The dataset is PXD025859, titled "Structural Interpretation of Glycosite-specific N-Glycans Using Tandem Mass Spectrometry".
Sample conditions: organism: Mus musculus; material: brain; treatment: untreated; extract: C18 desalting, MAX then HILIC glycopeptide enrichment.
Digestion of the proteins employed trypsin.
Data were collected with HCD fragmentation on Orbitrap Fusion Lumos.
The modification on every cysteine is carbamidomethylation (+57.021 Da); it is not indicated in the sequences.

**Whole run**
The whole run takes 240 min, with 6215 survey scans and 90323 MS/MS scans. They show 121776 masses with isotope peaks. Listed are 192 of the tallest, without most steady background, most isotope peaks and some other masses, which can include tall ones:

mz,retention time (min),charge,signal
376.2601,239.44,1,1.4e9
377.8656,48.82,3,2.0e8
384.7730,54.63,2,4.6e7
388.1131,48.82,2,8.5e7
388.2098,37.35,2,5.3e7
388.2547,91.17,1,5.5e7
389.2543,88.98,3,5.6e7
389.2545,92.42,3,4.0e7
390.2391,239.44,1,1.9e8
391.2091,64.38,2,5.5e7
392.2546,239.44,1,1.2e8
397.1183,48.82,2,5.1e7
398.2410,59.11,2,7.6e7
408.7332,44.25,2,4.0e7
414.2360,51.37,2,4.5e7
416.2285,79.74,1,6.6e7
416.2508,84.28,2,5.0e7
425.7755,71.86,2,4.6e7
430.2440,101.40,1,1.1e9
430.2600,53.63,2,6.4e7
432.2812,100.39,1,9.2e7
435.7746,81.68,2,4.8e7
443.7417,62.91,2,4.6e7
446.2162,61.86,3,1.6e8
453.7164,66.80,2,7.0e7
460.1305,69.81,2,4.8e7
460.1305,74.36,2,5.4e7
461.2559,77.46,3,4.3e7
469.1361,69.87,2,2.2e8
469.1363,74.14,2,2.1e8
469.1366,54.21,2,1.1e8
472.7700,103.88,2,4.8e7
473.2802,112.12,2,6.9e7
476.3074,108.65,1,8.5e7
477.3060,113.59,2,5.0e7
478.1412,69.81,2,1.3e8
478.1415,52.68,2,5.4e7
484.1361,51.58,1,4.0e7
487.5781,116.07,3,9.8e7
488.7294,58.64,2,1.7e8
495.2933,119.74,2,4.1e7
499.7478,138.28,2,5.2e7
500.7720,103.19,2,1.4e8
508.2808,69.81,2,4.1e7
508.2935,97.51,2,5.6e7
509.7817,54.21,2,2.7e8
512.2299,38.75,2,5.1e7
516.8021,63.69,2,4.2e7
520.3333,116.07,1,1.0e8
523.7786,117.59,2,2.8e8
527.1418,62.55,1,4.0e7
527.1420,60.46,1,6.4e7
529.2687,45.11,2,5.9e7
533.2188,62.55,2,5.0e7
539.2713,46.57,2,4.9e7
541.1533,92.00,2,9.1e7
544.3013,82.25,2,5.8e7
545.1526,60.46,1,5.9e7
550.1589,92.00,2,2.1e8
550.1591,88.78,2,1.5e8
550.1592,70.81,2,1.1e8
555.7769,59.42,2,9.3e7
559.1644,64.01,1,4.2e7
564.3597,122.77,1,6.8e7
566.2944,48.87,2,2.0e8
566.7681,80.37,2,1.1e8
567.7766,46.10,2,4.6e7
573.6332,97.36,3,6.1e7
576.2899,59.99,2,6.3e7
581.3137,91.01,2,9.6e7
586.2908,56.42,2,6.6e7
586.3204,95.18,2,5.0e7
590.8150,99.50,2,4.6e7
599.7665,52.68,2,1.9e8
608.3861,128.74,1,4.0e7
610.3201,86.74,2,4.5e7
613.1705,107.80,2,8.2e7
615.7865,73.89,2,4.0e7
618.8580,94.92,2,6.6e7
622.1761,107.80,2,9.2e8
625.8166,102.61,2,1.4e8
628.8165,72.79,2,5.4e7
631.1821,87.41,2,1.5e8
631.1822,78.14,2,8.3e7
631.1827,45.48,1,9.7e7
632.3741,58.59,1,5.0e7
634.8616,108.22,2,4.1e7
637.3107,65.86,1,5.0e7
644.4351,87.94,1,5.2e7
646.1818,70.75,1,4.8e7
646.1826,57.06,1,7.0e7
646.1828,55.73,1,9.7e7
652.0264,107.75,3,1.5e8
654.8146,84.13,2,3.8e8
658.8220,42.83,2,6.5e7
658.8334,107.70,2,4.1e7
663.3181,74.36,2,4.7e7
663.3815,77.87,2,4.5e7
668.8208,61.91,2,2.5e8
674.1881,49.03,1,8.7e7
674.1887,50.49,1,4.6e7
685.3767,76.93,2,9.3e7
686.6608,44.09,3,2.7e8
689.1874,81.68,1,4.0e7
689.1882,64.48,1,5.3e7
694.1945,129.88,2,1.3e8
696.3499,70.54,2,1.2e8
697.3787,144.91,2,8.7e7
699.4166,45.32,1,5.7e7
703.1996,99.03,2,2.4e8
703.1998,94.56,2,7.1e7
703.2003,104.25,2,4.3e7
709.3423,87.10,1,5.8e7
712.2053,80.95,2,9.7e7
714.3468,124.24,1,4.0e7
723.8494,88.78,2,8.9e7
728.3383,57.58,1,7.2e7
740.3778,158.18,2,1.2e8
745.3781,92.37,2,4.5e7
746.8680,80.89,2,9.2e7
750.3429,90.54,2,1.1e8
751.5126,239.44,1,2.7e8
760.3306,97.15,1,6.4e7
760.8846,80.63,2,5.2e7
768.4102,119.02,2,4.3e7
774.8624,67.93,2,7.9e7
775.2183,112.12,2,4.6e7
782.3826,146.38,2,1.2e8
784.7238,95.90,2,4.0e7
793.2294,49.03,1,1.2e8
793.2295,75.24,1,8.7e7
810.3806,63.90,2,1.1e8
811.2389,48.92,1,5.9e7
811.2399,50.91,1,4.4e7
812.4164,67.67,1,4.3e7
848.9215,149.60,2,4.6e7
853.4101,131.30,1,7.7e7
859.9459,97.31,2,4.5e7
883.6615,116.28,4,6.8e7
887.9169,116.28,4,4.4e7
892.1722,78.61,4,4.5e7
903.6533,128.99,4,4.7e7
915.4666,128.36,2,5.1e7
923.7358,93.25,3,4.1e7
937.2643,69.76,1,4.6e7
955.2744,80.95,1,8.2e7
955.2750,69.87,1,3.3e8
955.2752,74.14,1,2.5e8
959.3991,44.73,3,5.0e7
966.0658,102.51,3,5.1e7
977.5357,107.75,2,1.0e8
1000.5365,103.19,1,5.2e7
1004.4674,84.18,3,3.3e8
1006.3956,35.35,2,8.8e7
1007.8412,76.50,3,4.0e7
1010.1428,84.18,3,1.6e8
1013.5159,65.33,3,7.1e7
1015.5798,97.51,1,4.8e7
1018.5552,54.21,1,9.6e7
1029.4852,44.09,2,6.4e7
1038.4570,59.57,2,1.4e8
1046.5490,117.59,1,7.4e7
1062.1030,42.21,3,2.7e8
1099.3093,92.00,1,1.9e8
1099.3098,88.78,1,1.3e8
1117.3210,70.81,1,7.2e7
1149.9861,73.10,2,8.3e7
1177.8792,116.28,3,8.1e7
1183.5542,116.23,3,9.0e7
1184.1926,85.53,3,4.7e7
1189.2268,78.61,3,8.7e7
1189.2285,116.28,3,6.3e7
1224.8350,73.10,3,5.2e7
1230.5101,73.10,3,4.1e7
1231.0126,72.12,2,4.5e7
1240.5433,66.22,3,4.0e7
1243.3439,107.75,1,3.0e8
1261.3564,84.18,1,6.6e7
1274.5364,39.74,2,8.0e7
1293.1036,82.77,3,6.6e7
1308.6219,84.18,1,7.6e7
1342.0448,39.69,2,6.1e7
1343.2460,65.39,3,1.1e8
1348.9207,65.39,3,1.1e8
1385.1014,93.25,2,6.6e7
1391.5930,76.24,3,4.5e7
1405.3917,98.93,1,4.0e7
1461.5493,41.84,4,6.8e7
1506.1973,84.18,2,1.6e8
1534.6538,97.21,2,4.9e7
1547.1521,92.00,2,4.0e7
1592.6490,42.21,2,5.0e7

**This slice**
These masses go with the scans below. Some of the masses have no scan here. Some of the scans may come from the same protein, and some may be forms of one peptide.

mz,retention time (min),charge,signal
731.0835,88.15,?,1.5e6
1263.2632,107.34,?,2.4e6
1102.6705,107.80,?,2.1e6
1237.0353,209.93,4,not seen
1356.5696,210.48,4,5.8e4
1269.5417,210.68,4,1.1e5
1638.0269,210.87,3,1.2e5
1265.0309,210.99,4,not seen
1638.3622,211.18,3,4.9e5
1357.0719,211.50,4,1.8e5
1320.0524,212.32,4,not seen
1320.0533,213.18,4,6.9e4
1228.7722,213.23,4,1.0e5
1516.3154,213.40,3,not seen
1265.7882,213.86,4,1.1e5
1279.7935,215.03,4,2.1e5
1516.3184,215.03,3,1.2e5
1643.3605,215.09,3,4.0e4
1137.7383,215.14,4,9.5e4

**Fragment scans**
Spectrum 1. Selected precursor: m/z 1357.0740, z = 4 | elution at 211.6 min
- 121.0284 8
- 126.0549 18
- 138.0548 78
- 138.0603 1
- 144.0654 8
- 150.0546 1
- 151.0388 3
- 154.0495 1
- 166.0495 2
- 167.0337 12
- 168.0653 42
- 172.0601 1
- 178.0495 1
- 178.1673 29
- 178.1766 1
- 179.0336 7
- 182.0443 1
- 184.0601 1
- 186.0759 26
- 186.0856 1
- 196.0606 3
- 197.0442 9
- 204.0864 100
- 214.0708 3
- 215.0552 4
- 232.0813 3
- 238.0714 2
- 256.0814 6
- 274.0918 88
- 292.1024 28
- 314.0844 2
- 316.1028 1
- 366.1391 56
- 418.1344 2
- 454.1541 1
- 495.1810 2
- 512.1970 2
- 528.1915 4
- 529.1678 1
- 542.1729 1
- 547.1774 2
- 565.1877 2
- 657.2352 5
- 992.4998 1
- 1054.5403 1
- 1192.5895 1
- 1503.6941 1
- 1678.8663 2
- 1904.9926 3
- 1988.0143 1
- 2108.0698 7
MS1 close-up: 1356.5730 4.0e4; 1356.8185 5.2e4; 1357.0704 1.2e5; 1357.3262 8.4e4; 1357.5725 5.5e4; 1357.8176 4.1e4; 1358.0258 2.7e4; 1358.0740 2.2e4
Sequences that fit: unidentified

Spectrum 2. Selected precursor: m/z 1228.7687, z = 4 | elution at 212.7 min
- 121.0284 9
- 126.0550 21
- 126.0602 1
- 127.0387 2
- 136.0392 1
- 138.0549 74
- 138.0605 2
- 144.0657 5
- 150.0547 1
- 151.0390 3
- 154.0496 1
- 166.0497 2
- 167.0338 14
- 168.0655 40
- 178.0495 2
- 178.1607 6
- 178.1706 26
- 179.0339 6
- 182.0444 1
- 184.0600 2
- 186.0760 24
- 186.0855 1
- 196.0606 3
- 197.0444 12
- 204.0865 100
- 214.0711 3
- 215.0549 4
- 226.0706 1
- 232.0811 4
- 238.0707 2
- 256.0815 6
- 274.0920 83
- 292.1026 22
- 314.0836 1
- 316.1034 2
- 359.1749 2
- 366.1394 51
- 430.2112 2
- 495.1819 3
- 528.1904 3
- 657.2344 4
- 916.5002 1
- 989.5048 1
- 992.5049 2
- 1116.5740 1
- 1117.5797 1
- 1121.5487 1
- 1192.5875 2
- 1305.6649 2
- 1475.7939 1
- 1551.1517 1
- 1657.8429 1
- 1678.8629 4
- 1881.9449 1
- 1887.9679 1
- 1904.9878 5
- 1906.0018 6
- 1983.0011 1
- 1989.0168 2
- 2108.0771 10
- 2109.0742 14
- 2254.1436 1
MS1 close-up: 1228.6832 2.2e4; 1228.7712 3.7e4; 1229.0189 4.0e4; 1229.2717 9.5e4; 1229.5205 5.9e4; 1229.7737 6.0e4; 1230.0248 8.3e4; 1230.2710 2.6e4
Sequences that fit:
#1 LMNAPLYLAEWQN(HexNAc5Hex6Fuc1NeuAc3)ITK (90%)
Annotated peaks: HexNAc fragment oxonium (138.0549); HexNAc fragment oxonium (144.0657); HexNAc-2H2O oxonium (168.0655); HexNAc-H2O oxonium (186.0760); int. NA (186.0855); HexNAc oxonium (204.0865); NeuAc-H2O oxonium (274.0920); NeuAc oxonium (292.1026); b3 (359.1749); HexHexNAc oxonium (366.1394); b4 (430.2112); Hex2HexNAc oxonium (528.1904); HexHexNAcNeuAc oxonium (657.2344); b8 (916.5002); y8 (989.5048); b10 (1116.5740); b10 isotope (1117.5797); y12 (1475.7939); b14 (1657.8429); Y0 (1904.9878); Y0 isotope (1906.0018); Y1 (2108.0771); Y1 isotope (2109.0742); Y1+Fuc (2254.1436)

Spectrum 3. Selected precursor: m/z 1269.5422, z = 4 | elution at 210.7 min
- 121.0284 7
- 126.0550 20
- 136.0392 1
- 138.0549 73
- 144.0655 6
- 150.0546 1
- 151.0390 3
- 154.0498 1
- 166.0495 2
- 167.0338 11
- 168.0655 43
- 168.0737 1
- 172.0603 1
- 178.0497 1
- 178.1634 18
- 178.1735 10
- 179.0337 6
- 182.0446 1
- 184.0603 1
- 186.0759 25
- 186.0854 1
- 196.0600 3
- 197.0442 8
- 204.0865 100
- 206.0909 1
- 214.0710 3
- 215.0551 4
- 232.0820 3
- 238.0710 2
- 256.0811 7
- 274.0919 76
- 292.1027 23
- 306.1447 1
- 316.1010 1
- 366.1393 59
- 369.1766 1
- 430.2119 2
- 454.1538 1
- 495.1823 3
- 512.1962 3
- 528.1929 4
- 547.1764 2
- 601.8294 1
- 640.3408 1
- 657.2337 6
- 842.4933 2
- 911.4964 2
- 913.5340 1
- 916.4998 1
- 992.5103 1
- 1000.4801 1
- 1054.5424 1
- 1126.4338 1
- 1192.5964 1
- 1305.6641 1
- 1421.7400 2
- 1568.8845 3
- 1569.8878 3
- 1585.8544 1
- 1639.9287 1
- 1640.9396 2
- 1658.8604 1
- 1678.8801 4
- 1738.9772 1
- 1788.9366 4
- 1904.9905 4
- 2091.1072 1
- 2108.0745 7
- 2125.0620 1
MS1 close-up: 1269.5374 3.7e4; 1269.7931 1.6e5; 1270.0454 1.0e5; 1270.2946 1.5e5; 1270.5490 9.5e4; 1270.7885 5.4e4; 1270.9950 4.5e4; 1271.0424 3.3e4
Sequences that fit:
#1 LMNAPLYLAEWQNITK carrying about 3170 Da of N-glycan of unsettled composition (90%)
Annotated peaks: HexNAc fragment oxonium (138.0549); HexNAc fragment oxonium (144.0655); HexNAc-2H2O oxonium (168.0655); HexNAc-H2O oxonium (186.0759); int. NA (186.0854); HexNAc oxonium (204.0865); NeuAc-H2O oxonium (274.0919); NeuAc oxonium (292.1027); HexHexNAc oxonium (366.1393); b4 (430.2119); HexHexNAcFuc oxonium (512.1962); Hex2HexNAc oxonium (528.1929); b6 (640.3408); HexHexNAcNeuAc oxonium (657.2337); b8 (916.4998); Y1(2+) (1054.5424); Y0 (1904.9905); Y1 (2108.0745)

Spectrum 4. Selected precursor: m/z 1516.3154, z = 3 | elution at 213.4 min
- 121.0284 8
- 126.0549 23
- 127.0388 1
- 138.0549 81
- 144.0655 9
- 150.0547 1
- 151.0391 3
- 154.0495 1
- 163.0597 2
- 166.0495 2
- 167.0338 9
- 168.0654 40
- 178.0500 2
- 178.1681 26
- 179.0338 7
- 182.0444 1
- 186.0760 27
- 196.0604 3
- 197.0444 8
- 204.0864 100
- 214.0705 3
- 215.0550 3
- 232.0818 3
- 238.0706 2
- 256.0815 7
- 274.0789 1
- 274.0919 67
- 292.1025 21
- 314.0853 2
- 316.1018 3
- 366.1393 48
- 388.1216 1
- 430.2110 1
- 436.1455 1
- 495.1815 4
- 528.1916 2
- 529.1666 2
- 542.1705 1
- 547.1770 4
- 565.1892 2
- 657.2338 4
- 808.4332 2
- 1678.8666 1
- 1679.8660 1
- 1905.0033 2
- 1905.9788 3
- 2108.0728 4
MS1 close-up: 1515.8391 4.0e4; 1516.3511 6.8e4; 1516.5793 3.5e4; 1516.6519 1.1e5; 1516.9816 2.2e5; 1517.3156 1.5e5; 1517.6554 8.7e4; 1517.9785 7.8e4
Sequences that fit: no confident match

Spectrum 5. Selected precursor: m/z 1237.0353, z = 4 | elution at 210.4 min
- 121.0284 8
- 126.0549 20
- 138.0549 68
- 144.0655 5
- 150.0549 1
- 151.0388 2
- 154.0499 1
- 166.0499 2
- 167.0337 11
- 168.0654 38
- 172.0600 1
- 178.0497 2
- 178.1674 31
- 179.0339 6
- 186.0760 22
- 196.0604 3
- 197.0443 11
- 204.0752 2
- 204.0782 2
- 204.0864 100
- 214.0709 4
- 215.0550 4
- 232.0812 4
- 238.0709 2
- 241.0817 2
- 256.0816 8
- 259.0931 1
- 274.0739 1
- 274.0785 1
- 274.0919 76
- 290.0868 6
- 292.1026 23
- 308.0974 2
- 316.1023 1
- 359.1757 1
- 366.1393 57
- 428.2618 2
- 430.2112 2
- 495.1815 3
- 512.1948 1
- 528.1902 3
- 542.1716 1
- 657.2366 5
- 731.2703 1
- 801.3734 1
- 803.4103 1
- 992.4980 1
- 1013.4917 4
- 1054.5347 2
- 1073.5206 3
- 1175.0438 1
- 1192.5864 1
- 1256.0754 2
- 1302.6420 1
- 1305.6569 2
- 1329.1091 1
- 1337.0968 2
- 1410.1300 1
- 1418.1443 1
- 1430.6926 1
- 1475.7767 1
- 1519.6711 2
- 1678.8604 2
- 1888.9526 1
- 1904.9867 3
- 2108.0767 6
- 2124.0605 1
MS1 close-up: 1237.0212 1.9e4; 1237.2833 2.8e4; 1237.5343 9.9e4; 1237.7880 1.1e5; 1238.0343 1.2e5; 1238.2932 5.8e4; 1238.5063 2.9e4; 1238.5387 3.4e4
Sequences that fit:
#1 LMNAPLYLAEWQNITK carrying about 3040 Da of N-glycan of unsettled composition (90%)
Annotated peaks: HexNAc fragment oxonium (138.0549); HexNAc fragment oxonium (144.0655); HexNAc-2H2O oxonium (168.0654); HexNAc-H2O oxonium (186.0760); HexNAc oxonium (204.0864); NeuAc-H2O oxonium (274.0919); NeuAc oxonium (292.1026); b3 (359.1757); HexHexNAc oxonium (366.1393); b4 (430.2112); HexHexNAcFuc oxonium (512.1948); Hex2HexNAc oxonium (528.1902); HexHexNAcNeuAc oxonium (657.2366); b7 (803.4103); Y1(2+) (1054.5347); b11 (1302.6420); b12 (1430.6926); y12 (1475.7767); Y0 (1904.9867); Y1 (2108.0767)

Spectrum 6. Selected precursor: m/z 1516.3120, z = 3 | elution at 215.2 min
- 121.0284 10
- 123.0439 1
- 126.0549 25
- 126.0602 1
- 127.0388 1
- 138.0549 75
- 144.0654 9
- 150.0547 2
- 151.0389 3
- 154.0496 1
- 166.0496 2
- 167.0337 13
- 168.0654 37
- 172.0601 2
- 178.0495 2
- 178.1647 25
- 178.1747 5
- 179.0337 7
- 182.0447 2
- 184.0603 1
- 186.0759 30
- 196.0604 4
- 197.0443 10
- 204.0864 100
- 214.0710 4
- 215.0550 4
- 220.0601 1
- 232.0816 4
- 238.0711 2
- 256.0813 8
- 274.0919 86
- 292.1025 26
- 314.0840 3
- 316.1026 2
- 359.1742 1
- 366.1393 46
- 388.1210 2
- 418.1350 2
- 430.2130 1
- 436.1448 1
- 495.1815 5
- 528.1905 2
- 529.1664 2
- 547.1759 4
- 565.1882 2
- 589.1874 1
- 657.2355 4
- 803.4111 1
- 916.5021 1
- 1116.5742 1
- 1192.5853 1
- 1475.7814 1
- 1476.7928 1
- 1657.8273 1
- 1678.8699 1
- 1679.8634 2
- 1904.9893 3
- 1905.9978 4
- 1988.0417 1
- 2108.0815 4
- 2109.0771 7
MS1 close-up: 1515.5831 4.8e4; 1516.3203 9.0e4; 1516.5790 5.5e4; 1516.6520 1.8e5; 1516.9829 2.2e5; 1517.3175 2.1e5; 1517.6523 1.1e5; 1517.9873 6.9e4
Sequences that fit:
#1 LMNAPLYLAEWQNITK with an N-glycan of about 2642 Da, composition not settled (90%)
Annotated peaks: HexNAc fragment oxonium (138.0549); HexNAc fragment oxonium (144.0654); HexNAc-2H2O oxonium (168.0654); HexNAc-H2O oxonium (186.0759); HexNAc oxonium (204.0864); NeuAc-H2O oxonium (274.0919); NeuAc oxonium (292.1025); b3 (359.1742); HexHexNAc oxonium (366.1393); b4 (430.2130); Hex2HexNAc oxonium (528.1905); HexHexNAcNeuAc oxonium (657.2355); b7 (803.4111); b8 (916.5021); b10 (1116.5742); y12 (1475.7814); y12 isotope (1476.7928); b14 (1657.8273); Y0 (1904.9893); Y0 isotope (1905.9978); Y1 (2108.0815); Y1 isotope (2109.0771)

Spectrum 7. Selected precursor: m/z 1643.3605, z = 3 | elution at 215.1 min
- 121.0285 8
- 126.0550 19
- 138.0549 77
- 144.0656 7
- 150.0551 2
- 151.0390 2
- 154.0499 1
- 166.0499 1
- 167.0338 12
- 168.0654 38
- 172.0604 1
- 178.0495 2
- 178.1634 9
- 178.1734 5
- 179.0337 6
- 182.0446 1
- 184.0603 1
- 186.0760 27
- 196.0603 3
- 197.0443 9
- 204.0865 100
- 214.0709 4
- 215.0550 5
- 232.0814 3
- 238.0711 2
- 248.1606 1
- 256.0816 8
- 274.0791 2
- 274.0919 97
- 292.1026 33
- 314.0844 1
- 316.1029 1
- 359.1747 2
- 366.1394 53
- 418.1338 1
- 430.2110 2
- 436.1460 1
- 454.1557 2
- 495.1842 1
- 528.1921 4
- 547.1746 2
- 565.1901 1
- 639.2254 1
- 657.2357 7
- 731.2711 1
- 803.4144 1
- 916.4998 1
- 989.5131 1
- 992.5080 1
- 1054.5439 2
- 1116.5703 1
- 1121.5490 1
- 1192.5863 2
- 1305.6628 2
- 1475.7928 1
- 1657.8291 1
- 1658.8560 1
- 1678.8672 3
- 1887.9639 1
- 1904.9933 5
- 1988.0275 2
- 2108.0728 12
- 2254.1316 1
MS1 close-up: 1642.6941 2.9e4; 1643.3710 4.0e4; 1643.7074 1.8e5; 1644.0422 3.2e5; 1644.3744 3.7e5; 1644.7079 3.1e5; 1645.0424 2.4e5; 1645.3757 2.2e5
Sequences that fit:
#1 LMNAPLYLAEWQNITK carrying about 3023 Da of N-glycan of unsettled composition (90%)
Annotated peaks: HexNAc fragment oxonium (138.0549); HexNAc fragment oxonium (144.0656); HexNAc-2H2O oxonium (168.0654); HexNAc-H2O oxonium (186.0760); HexNAc oxonium (204.0865); y2 (248.1606); NeuAc-H2O oxonium (274.0919); NeuAc oxonium (292.1026); b3 (359.1747); HexHexNAc oxonium (366.1394); b4 (430.2110); Hex2HexNAc oxonium (528.1921); HexHexNAcNeuAc oxonium (657.2357); b7 (803.4144); b8 (916.4998); y8 (989.5131); Y1(2+) (1054.5439); b10 (1116.5703); y12 (1475.7928); b14 (1657.8291); Y0 (1904.9933); Y1 (2108.0728)

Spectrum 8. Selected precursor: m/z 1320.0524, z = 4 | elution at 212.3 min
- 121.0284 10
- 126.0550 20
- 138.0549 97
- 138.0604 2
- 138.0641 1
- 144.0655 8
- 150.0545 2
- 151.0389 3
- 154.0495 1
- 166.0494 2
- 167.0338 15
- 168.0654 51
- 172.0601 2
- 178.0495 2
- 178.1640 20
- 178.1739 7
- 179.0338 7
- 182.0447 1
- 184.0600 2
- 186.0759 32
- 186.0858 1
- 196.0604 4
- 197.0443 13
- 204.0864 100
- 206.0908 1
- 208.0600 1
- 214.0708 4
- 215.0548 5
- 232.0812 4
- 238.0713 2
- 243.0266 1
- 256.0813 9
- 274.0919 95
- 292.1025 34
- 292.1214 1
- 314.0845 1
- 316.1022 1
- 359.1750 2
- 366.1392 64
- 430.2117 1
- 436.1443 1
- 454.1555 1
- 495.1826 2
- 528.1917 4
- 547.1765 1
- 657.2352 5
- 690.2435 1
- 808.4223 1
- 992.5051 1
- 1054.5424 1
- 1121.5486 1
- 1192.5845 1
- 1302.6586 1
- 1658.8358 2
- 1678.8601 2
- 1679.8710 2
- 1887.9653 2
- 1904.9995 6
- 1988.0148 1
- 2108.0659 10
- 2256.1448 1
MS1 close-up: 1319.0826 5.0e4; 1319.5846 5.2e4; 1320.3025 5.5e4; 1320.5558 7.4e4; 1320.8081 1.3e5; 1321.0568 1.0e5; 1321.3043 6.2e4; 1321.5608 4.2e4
Sequences that fit:
#1 LMNAPLYLAEWQNITK carrying about 3372 Da of N-glycan of unsettled composition (90%)
Annotated peaks: HexNAc fragment oxonium (138.0549); HexNAc fragment oxonium (144.0655); HexNAc-2H2O oxonium (168.0654); HexNAc-H2O oxonium (186.0759); int. NA (186.0858); HexNAc oxonium (204.0864); NeuAc-H2O oxonium (274.0919); NeuAc oxonium (292.1025); b3 (359.1750); HexHexNAc oxonium (366.1392); b4 (430.2117); Hex2HexNAc oxonium (528.1917); HexHexNAcNeuAc oxonium (657.2352); Y1(2+) (1054.5424); b11 (1302.6586); Y0 (1904.9995); Y1 (2108.0659)

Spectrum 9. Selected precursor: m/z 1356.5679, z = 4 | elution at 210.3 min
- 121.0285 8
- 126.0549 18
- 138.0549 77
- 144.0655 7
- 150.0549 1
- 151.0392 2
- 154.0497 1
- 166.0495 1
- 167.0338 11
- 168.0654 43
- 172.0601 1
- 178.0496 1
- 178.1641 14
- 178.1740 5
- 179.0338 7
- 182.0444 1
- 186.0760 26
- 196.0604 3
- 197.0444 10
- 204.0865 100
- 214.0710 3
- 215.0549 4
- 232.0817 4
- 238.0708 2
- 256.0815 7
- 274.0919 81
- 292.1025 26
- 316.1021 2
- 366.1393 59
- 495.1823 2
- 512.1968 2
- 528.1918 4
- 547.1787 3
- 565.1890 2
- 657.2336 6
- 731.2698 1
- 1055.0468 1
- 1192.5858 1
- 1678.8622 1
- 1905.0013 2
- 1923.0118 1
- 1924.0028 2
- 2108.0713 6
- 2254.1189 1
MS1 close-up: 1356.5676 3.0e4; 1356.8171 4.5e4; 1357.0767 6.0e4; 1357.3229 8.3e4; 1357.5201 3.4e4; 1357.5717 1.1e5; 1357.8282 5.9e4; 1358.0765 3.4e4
Sequences that fit: no reliable match

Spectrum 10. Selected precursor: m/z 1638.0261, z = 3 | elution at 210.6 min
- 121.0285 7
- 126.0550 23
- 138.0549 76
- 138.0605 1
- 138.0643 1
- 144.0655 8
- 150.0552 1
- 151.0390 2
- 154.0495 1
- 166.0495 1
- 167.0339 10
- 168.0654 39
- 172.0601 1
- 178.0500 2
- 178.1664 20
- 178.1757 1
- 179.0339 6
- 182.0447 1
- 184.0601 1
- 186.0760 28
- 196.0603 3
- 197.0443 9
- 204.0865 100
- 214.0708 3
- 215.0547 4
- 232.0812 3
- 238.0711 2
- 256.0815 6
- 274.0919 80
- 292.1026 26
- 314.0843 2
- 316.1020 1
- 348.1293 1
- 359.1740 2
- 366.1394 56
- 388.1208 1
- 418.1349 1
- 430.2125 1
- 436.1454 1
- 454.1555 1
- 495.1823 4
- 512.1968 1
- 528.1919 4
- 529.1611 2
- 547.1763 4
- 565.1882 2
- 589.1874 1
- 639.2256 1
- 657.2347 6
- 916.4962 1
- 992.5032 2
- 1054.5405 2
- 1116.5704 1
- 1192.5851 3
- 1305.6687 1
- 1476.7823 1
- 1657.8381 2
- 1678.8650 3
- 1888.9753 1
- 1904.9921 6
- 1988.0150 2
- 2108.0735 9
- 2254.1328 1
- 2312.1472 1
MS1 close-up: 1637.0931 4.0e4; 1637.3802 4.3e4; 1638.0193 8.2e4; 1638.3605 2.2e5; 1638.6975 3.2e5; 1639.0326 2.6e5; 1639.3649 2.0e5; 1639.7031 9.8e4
Sequences that fit:
#1 LMNAPLYLAEWQN(HexNAc5Hex6Fuc1NeuAc3)ITK (90%)
Annotated peaks: HexNAc fragment oxonium (138.0549); HexNAc fragment oxonium (144.0655); HexNAc-2H2O oxonium (168.0654); HexNAc-H2O oxonium (186.0760); HexNAc oxonium (204.0865); NeuAc-H2O oxonium (274.0919); NeuAc oxonium (292.1026); b3 (359.1740); HexHexNAc oxonium (366.1394); b4 (430.2125); HexHexNAcFuc oxonium (512.1968); Hex2HexNAc oxonium (528.1919); HexHexNAcNeuAc oxonium (657.2347); b8 (916.4962); Y1(2+) (1054.5405); b10 (1116.5704); b14 (1657.8381); Y0 (1904.9921); Y1 (2108.0735); Y1+Fuc (2254.1328)

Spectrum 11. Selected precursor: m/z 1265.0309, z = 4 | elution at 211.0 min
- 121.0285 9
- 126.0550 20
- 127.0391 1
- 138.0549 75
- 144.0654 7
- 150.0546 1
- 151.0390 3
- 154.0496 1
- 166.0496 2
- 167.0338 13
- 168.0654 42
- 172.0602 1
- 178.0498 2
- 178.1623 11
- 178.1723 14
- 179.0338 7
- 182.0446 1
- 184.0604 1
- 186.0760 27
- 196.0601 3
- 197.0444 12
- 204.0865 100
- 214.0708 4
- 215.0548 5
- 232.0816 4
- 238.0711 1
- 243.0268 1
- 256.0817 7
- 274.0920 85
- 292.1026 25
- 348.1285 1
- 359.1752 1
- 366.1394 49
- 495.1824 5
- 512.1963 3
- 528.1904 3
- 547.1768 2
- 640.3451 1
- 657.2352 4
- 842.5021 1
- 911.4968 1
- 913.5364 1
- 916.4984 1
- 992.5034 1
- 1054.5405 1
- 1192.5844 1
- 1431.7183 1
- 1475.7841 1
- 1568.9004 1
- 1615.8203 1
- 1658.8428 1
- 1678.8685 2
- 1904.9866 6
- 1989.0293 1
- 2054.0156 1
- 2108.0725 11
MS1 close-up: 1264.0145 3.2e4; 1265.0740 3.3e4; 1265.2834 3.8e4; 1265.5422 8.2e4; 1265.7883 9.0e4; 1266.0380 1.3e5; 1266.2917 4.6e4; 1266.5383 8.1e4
Sequences that fit:
#1 LMNAPLYLAEWQNITK carrying about 3152 Da of N-glycan of unsettled composition (90%)
Annotated peaks: HexNAc fragment oxonium (138.0549); HexNAc fragment oxonium (144.0654); HexNAc-2H2O oxonium (168.0654); HexNAc-H2O oxonium (186.0760); HexNAc oxonium (204.0865); NeuAc-H2O oxonium (274.0920); NeuAc oxonium (292.1026); b3 (359.1752); HexHexNAc oxonium (366.1394); Hex2HexNAc oxonium (528.1904); b6 (640.3451); HexHexNAcNeuAc oxonium (657.2352); b8 (916.4984); Y1(2+) (1054.5405); y12 (1475.7841); Y0 (1904.9866); Y1 (2108.0725)

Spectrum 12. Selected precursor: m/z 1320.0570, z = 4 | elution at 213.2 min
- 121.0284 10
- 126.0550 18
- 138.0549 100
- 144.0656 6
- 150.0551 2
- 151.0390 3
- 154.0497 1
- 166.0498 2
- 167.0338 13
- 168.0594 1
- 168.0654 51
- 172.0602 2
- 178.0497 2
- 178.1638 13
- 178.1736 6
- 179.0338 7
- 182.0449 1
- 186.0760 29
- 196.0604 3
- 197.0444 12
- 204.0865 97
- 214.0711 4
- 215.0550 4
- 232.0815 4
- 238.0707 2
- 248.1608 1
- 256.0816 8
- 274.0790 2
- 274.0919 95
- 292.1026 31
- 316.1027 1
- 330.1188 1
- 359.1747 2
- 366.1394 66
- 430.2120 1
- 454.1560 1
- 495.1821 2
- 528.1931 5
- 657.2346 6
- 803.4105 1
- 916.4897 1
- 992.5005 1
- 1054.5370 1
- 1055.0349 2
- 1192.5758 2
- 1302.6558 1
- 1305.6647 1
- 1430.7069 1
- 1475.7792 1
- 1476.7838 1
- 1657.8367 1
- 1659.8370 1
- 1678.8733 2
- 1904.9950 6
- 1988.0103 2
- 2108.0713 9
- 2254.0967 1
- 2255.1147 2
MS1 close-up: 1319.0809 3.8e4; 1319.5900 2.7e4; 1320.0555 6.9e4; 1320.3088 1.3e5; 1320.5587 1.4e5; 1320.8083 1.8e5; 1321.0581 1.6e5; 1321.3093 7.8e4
Sequences that fit:
#1 LMNAPLYLAEWQNITK plus an N-glycan near 3372 Da; its composition is open (90%)
Annotated peaks: HexNAc fragment oxonium (138.0549); HexNAc fragment oxonium (144.0656); HexNAc-2H2O oxonium (168.0654); HexNAc-H2O oxonium (186.0760); HexNAc oxonium (204.0865); y2 (248.1608); NeuAc-H2O oxonium (274.0919); NeuAc oxonium (292.1026); b3 (359.1747); HexHexNAc oxonium (366.1394); b4 (430.2120); Hex2HexNAc oxonium (528.1931); HexHexNAcNeuAc oxonium (657.2346); b7 (803.4105); b8 (916.4897); Y1(2+) (1054.5370); Y1(2+) isotope (1055.0349); b11 (1302.6558); b12 (1430.7069); y12 (1475.7792); y12 isotope (1476.7838); b14 (1657.8367); Y0 (1904.9950); Y1 (2108.0713); Y1+Fuc (2254.0967); Y1+Fuc isotope (2255.1147)

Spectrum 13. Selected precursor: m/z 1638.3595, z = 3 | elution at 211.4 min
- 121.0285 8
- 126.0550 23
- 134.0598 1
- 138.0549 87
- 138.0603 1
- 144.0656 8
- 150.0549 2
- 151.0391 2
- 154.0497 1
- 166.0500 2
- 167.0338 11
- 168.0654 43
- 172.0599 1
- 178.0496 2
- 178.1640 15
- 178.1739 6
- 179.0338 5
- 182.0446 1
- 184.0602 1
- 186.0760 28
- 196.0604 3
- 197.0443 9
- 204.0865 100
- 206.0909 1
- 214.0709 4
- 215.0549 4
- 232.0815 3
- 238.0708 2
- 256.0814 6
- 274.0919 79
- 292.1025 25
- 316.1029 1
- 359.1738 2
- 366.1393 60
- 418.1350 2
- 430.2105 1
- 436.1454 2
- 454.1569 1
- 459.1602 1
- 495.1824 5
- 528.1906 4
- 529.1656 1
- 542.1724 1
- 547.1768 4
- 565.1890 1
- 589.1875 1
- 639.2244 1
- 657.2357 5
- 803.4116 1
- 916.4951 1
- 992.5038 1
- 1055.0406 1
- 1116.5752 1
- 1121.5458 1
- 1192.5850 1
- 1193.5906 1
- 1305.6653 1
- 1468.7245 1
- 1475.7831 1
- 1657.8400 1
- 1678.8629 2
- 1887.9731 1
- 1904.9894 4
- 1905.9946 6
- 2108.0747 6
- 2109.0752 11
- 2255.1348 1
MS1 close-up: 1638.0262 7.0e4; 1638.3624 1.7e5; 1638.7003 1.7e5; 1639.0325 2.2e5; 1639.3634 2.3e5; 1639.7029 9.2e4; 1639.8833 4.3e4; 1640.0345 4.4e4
Sequences that fit:
#1 LMNAPLYLAEWQNITK plus an N-glycan near 3008 Da; its composition is open (90%)
Annotated peaks: HexNAc fragment oxonium (138.0549); HexNAc fragment oxonium (144.0656); HexNAc-2H2O oxonium (168.0654); HexNAc-H2O oxonium (186.0760); HexNAc oxonium (204.0865); NeuAc-H2O oxonium (274.0919); NeuAc oxonium (292.1025); b3 (359.1738); HexHexNAc oxonium (366.1393); b4 (430.2105); Hex2HexNAc oxonium (528.1906); HexHexNAcNeuAc oxonium (657.2357); b7 (803.4116); b8 (916.4951); b10 (1116.5752); y12 (1475.7831); b14 (1657.8400); Y0 (1904.9894); Y0 isotope (1905.9946); Y1 (2108.0747); Y1 isotope (2109.0752)

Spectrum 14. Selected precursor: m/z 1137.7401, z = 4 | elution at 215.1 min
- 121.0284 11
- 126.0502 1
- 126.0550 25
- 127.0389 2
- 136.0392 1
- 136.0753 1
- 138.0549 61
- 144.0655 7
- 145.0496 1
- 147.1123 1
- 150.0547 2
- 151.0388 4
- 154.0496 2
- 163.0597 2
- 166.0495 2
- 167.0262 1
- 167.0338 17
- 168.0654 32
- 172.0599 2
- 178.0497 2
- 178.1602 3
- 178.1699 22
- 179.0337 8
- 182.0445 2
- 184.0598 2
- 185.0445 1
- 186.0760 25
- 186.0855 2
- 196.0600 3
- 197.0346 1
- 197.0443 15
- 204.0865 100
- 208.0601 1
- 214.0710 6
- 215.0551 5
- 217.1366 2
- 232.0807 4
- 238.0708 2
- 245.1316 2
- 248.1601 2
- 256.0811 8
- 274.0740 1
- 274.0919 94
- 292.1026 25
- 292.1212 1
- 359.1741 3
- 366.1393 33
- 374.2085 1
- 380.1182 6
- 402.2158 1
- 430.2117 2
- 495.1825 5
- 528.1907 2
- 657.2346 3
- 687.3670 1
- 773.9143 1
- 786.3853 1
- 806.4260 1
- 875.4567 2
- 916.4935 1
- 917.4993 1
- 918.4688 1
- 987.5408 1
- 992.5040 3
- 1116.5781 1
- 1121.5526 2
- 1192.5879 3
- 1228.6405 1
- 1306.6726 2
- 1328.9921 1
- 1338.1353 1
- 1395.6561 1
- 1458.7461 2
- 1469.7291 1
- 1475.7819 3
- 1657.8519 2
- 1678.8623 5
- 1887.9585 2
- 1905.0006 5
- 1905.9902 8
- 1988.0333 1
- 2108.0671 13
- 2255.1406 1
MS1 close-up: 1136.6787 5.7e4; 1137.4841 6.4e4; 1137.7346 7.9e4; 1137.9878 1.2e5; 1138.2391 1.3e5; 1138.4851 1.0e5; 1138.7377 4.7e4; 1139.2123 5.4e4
Sequences that fit:
#1 LMNAPLYLAEWQNITK carrying about 2642 Da of N-glycan of unsettled composition, taking the precursor as the M+1 isotope peak (90%)
Annotated peaks: imm(Y) (136.0753); HexNAc fragment oxonium (138.0549); HexNAc fragment oxonium (144.0655); y1 (147.1123); HexNAc-2H2O oxonium (168.0654); HexNAc-H2O oxonium (186.0760); int. NA (186.0855); HexNAc oxonium (204.0865); a2 (217.1366); b2 (245.1316); y2 (248.1601); NeuAc-H2O oxonium (274.0919); NeuAc oxonium (292.1026); b3 (359.1741); HexHexNAc oxonium (366.1393); int. PLY (374.2085); a4 (402.2158); b4 (430.2117); Hex2HexNAc oxonium (528.1907); HexHexNAcNeuAc oxonium (657.2346); int. PLYLAE (687.3670); y13(2+) (773.9143); b7-17 (786.3853); b8 (916.4935); y7 (918.4688); b9 (987.5408); b10 (1116.5781); y12-17 (1458.7461); y12 (1475.7819); b14 (1657.8519); Y0 (1905.0006); Y0 isotope (1905.9902); Y1 (2108.0671)

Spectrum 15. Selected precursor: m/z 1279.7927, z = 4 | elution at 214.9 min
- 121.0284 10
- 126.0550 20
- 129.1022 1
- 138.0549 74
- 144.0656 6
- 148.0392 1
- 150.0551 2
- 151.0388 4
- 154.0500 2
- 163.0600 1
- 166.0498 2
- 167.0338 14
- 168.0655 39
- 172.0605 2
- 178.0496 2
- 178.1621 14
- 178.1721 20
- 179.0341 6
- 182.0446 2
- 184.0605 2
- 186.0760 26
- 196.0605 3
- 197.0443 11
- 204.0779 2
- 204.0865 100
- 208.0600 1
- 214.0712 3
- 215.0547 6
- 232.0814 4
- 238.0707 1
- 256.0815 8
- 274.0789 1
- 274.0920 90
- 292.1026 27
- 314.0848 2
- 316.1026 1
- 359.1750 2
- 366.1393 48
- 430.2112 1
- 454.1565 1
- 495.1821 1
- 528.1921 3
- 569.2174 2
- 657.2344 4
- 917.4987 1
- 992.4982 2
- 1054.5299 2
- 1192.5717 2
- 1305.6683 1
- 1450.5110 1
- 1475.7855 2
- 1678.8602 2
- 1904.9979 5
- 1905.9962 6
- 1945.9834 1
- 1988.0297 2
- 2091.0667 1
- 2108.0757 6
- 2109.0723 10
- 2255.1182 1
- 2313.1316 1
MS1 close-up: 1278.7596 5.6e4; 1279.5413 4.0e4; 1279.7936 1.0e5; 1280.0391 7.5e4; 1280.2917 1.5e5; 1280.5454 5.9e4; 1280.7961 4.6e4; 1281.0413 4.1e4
Sequences that fit: no reliable match

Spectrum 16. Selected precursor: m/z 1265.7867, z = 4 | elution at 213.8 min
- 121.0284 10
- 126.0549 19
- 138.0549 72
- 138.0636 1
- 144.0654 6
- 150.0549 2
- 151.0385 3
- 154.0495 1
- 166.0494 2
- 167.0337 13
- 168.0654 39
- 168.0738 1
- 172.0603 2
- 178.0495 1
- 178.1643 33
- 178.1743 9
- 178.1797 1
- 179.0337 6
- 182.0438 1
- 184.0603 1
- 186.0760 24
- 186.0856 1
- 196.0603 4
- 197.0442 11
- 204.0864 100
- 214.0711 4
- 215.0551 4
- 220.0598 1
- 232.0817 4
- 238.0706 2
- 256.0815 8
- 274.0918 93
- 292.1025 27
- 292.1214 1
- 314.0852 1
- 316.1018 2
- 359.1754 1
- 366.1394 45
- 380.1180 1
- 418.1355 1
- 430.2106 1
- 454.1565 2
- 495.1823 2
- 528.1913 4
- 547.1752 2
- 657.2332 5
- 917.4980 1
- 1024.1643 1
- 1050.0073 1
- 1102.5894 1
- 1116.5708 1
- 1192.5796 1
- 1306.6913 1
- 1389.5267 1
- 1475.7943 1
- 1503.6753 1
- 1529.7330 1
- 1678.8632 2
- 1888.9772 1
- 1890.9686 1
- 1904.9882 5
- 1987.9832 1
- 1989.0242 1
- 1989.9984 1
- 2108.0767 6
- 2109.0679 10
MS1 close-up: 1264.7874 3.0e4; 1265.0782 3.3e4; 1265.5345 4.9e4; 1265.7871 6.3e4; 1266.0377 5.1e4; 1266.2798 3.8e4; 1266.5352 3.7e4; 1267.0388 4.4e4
Sequences that fit:
#1 LMNAPLYLAEWQNITK plus an N-glycan near 3155 Da; its composition is open (90%)
Annotated peaks: HexNAc fragment oxonium (138.0549); HexNAc fragment oxonium (144.0654); HexNAc-2H2O oxonium (168.0654); HexNAc-H2O oxonium (186.0760); int. NA (186.0856); HexNAc oxonium (204.0864); NeuAc-H2O oxonium (274.0918); NeuAc oxonium (292.1025); b3 (359.1754); HexHexNAc oxonium (366.1394); b4 (430.2106); Hex2HexNAc oxonium (528.1913); HexHexNAcNeuAc oxonium (657.2332); y9 (1102.5894); b10 (1116.5708); y12 (1475.7943); Y0 (1904.9882); Y1 (2108.0767); Y1 isotope (2109.0679)

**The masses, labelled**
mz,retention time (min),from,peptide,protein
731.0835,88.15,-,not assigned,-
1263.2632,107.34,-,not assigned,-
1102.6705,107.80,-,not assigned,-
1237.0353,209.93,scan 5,LMNAPLYLAEWQNITK carrying about 3040 Da of N-glycan of unsettled composition,Slc3a2
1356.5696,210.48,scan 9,not assigned,-
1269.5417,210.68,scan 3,"LMNAPLYLAEWQNITK with an N-glycan of about 3170 Da, composition not settled",Slc3a2
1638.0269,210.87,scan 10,LMNAPLYLAEWQN(HexNAc5Hex6Fuc1NeuAc3)ITK,Slc3a2
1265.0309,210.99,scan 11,"LMNAPLYLAEWQNITK with an N-glycan of about 3152 Da, composition not settled",Slc3a2
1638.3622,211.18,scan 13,"LMNAPLYLAEWQNITK with an N-glycan of about 3008 Da, composition not settled",Slc3a2
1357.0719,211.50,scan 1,not assigned,-
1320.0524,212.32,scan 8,LMNAPLYLAEWQNITK plus an N-glycan near 3372 Da; its composition is open,Slc3a2
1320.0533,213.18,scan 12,"LMNAPLYLAEWQNITK with an N-glycan of about 3372 Da, composition not settled",Slc3a2
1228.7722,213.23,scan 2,LMNAPLYLAEWQN(HexNAc5Hex6Fuc1NeuAc3)ITK,Slc3a2
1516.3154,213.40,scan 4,not assigned,-
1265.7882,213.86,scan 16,LMNAPLYLAEWQNITK plus an N-glycan near 3155 Da; its composition is open,Slc3a2
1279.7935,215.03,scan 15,not assigned,-
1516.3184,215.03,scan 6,LMNAPLYLAEWQNITK carrying about 2642 Da of N-glycan of unsettled composition,Slc3a2
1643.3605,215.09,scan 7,LMNAPLYLAEWQNITK plus an N-glycan near 3023 Da; its composition is open,Slc3a2
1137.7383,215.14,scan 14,"LMNAPLYLAEWQNITK carrying about 2642 Da of N-glycan of unsettled composition, taking the precursor as the M+1 isotope peak",Slc3a2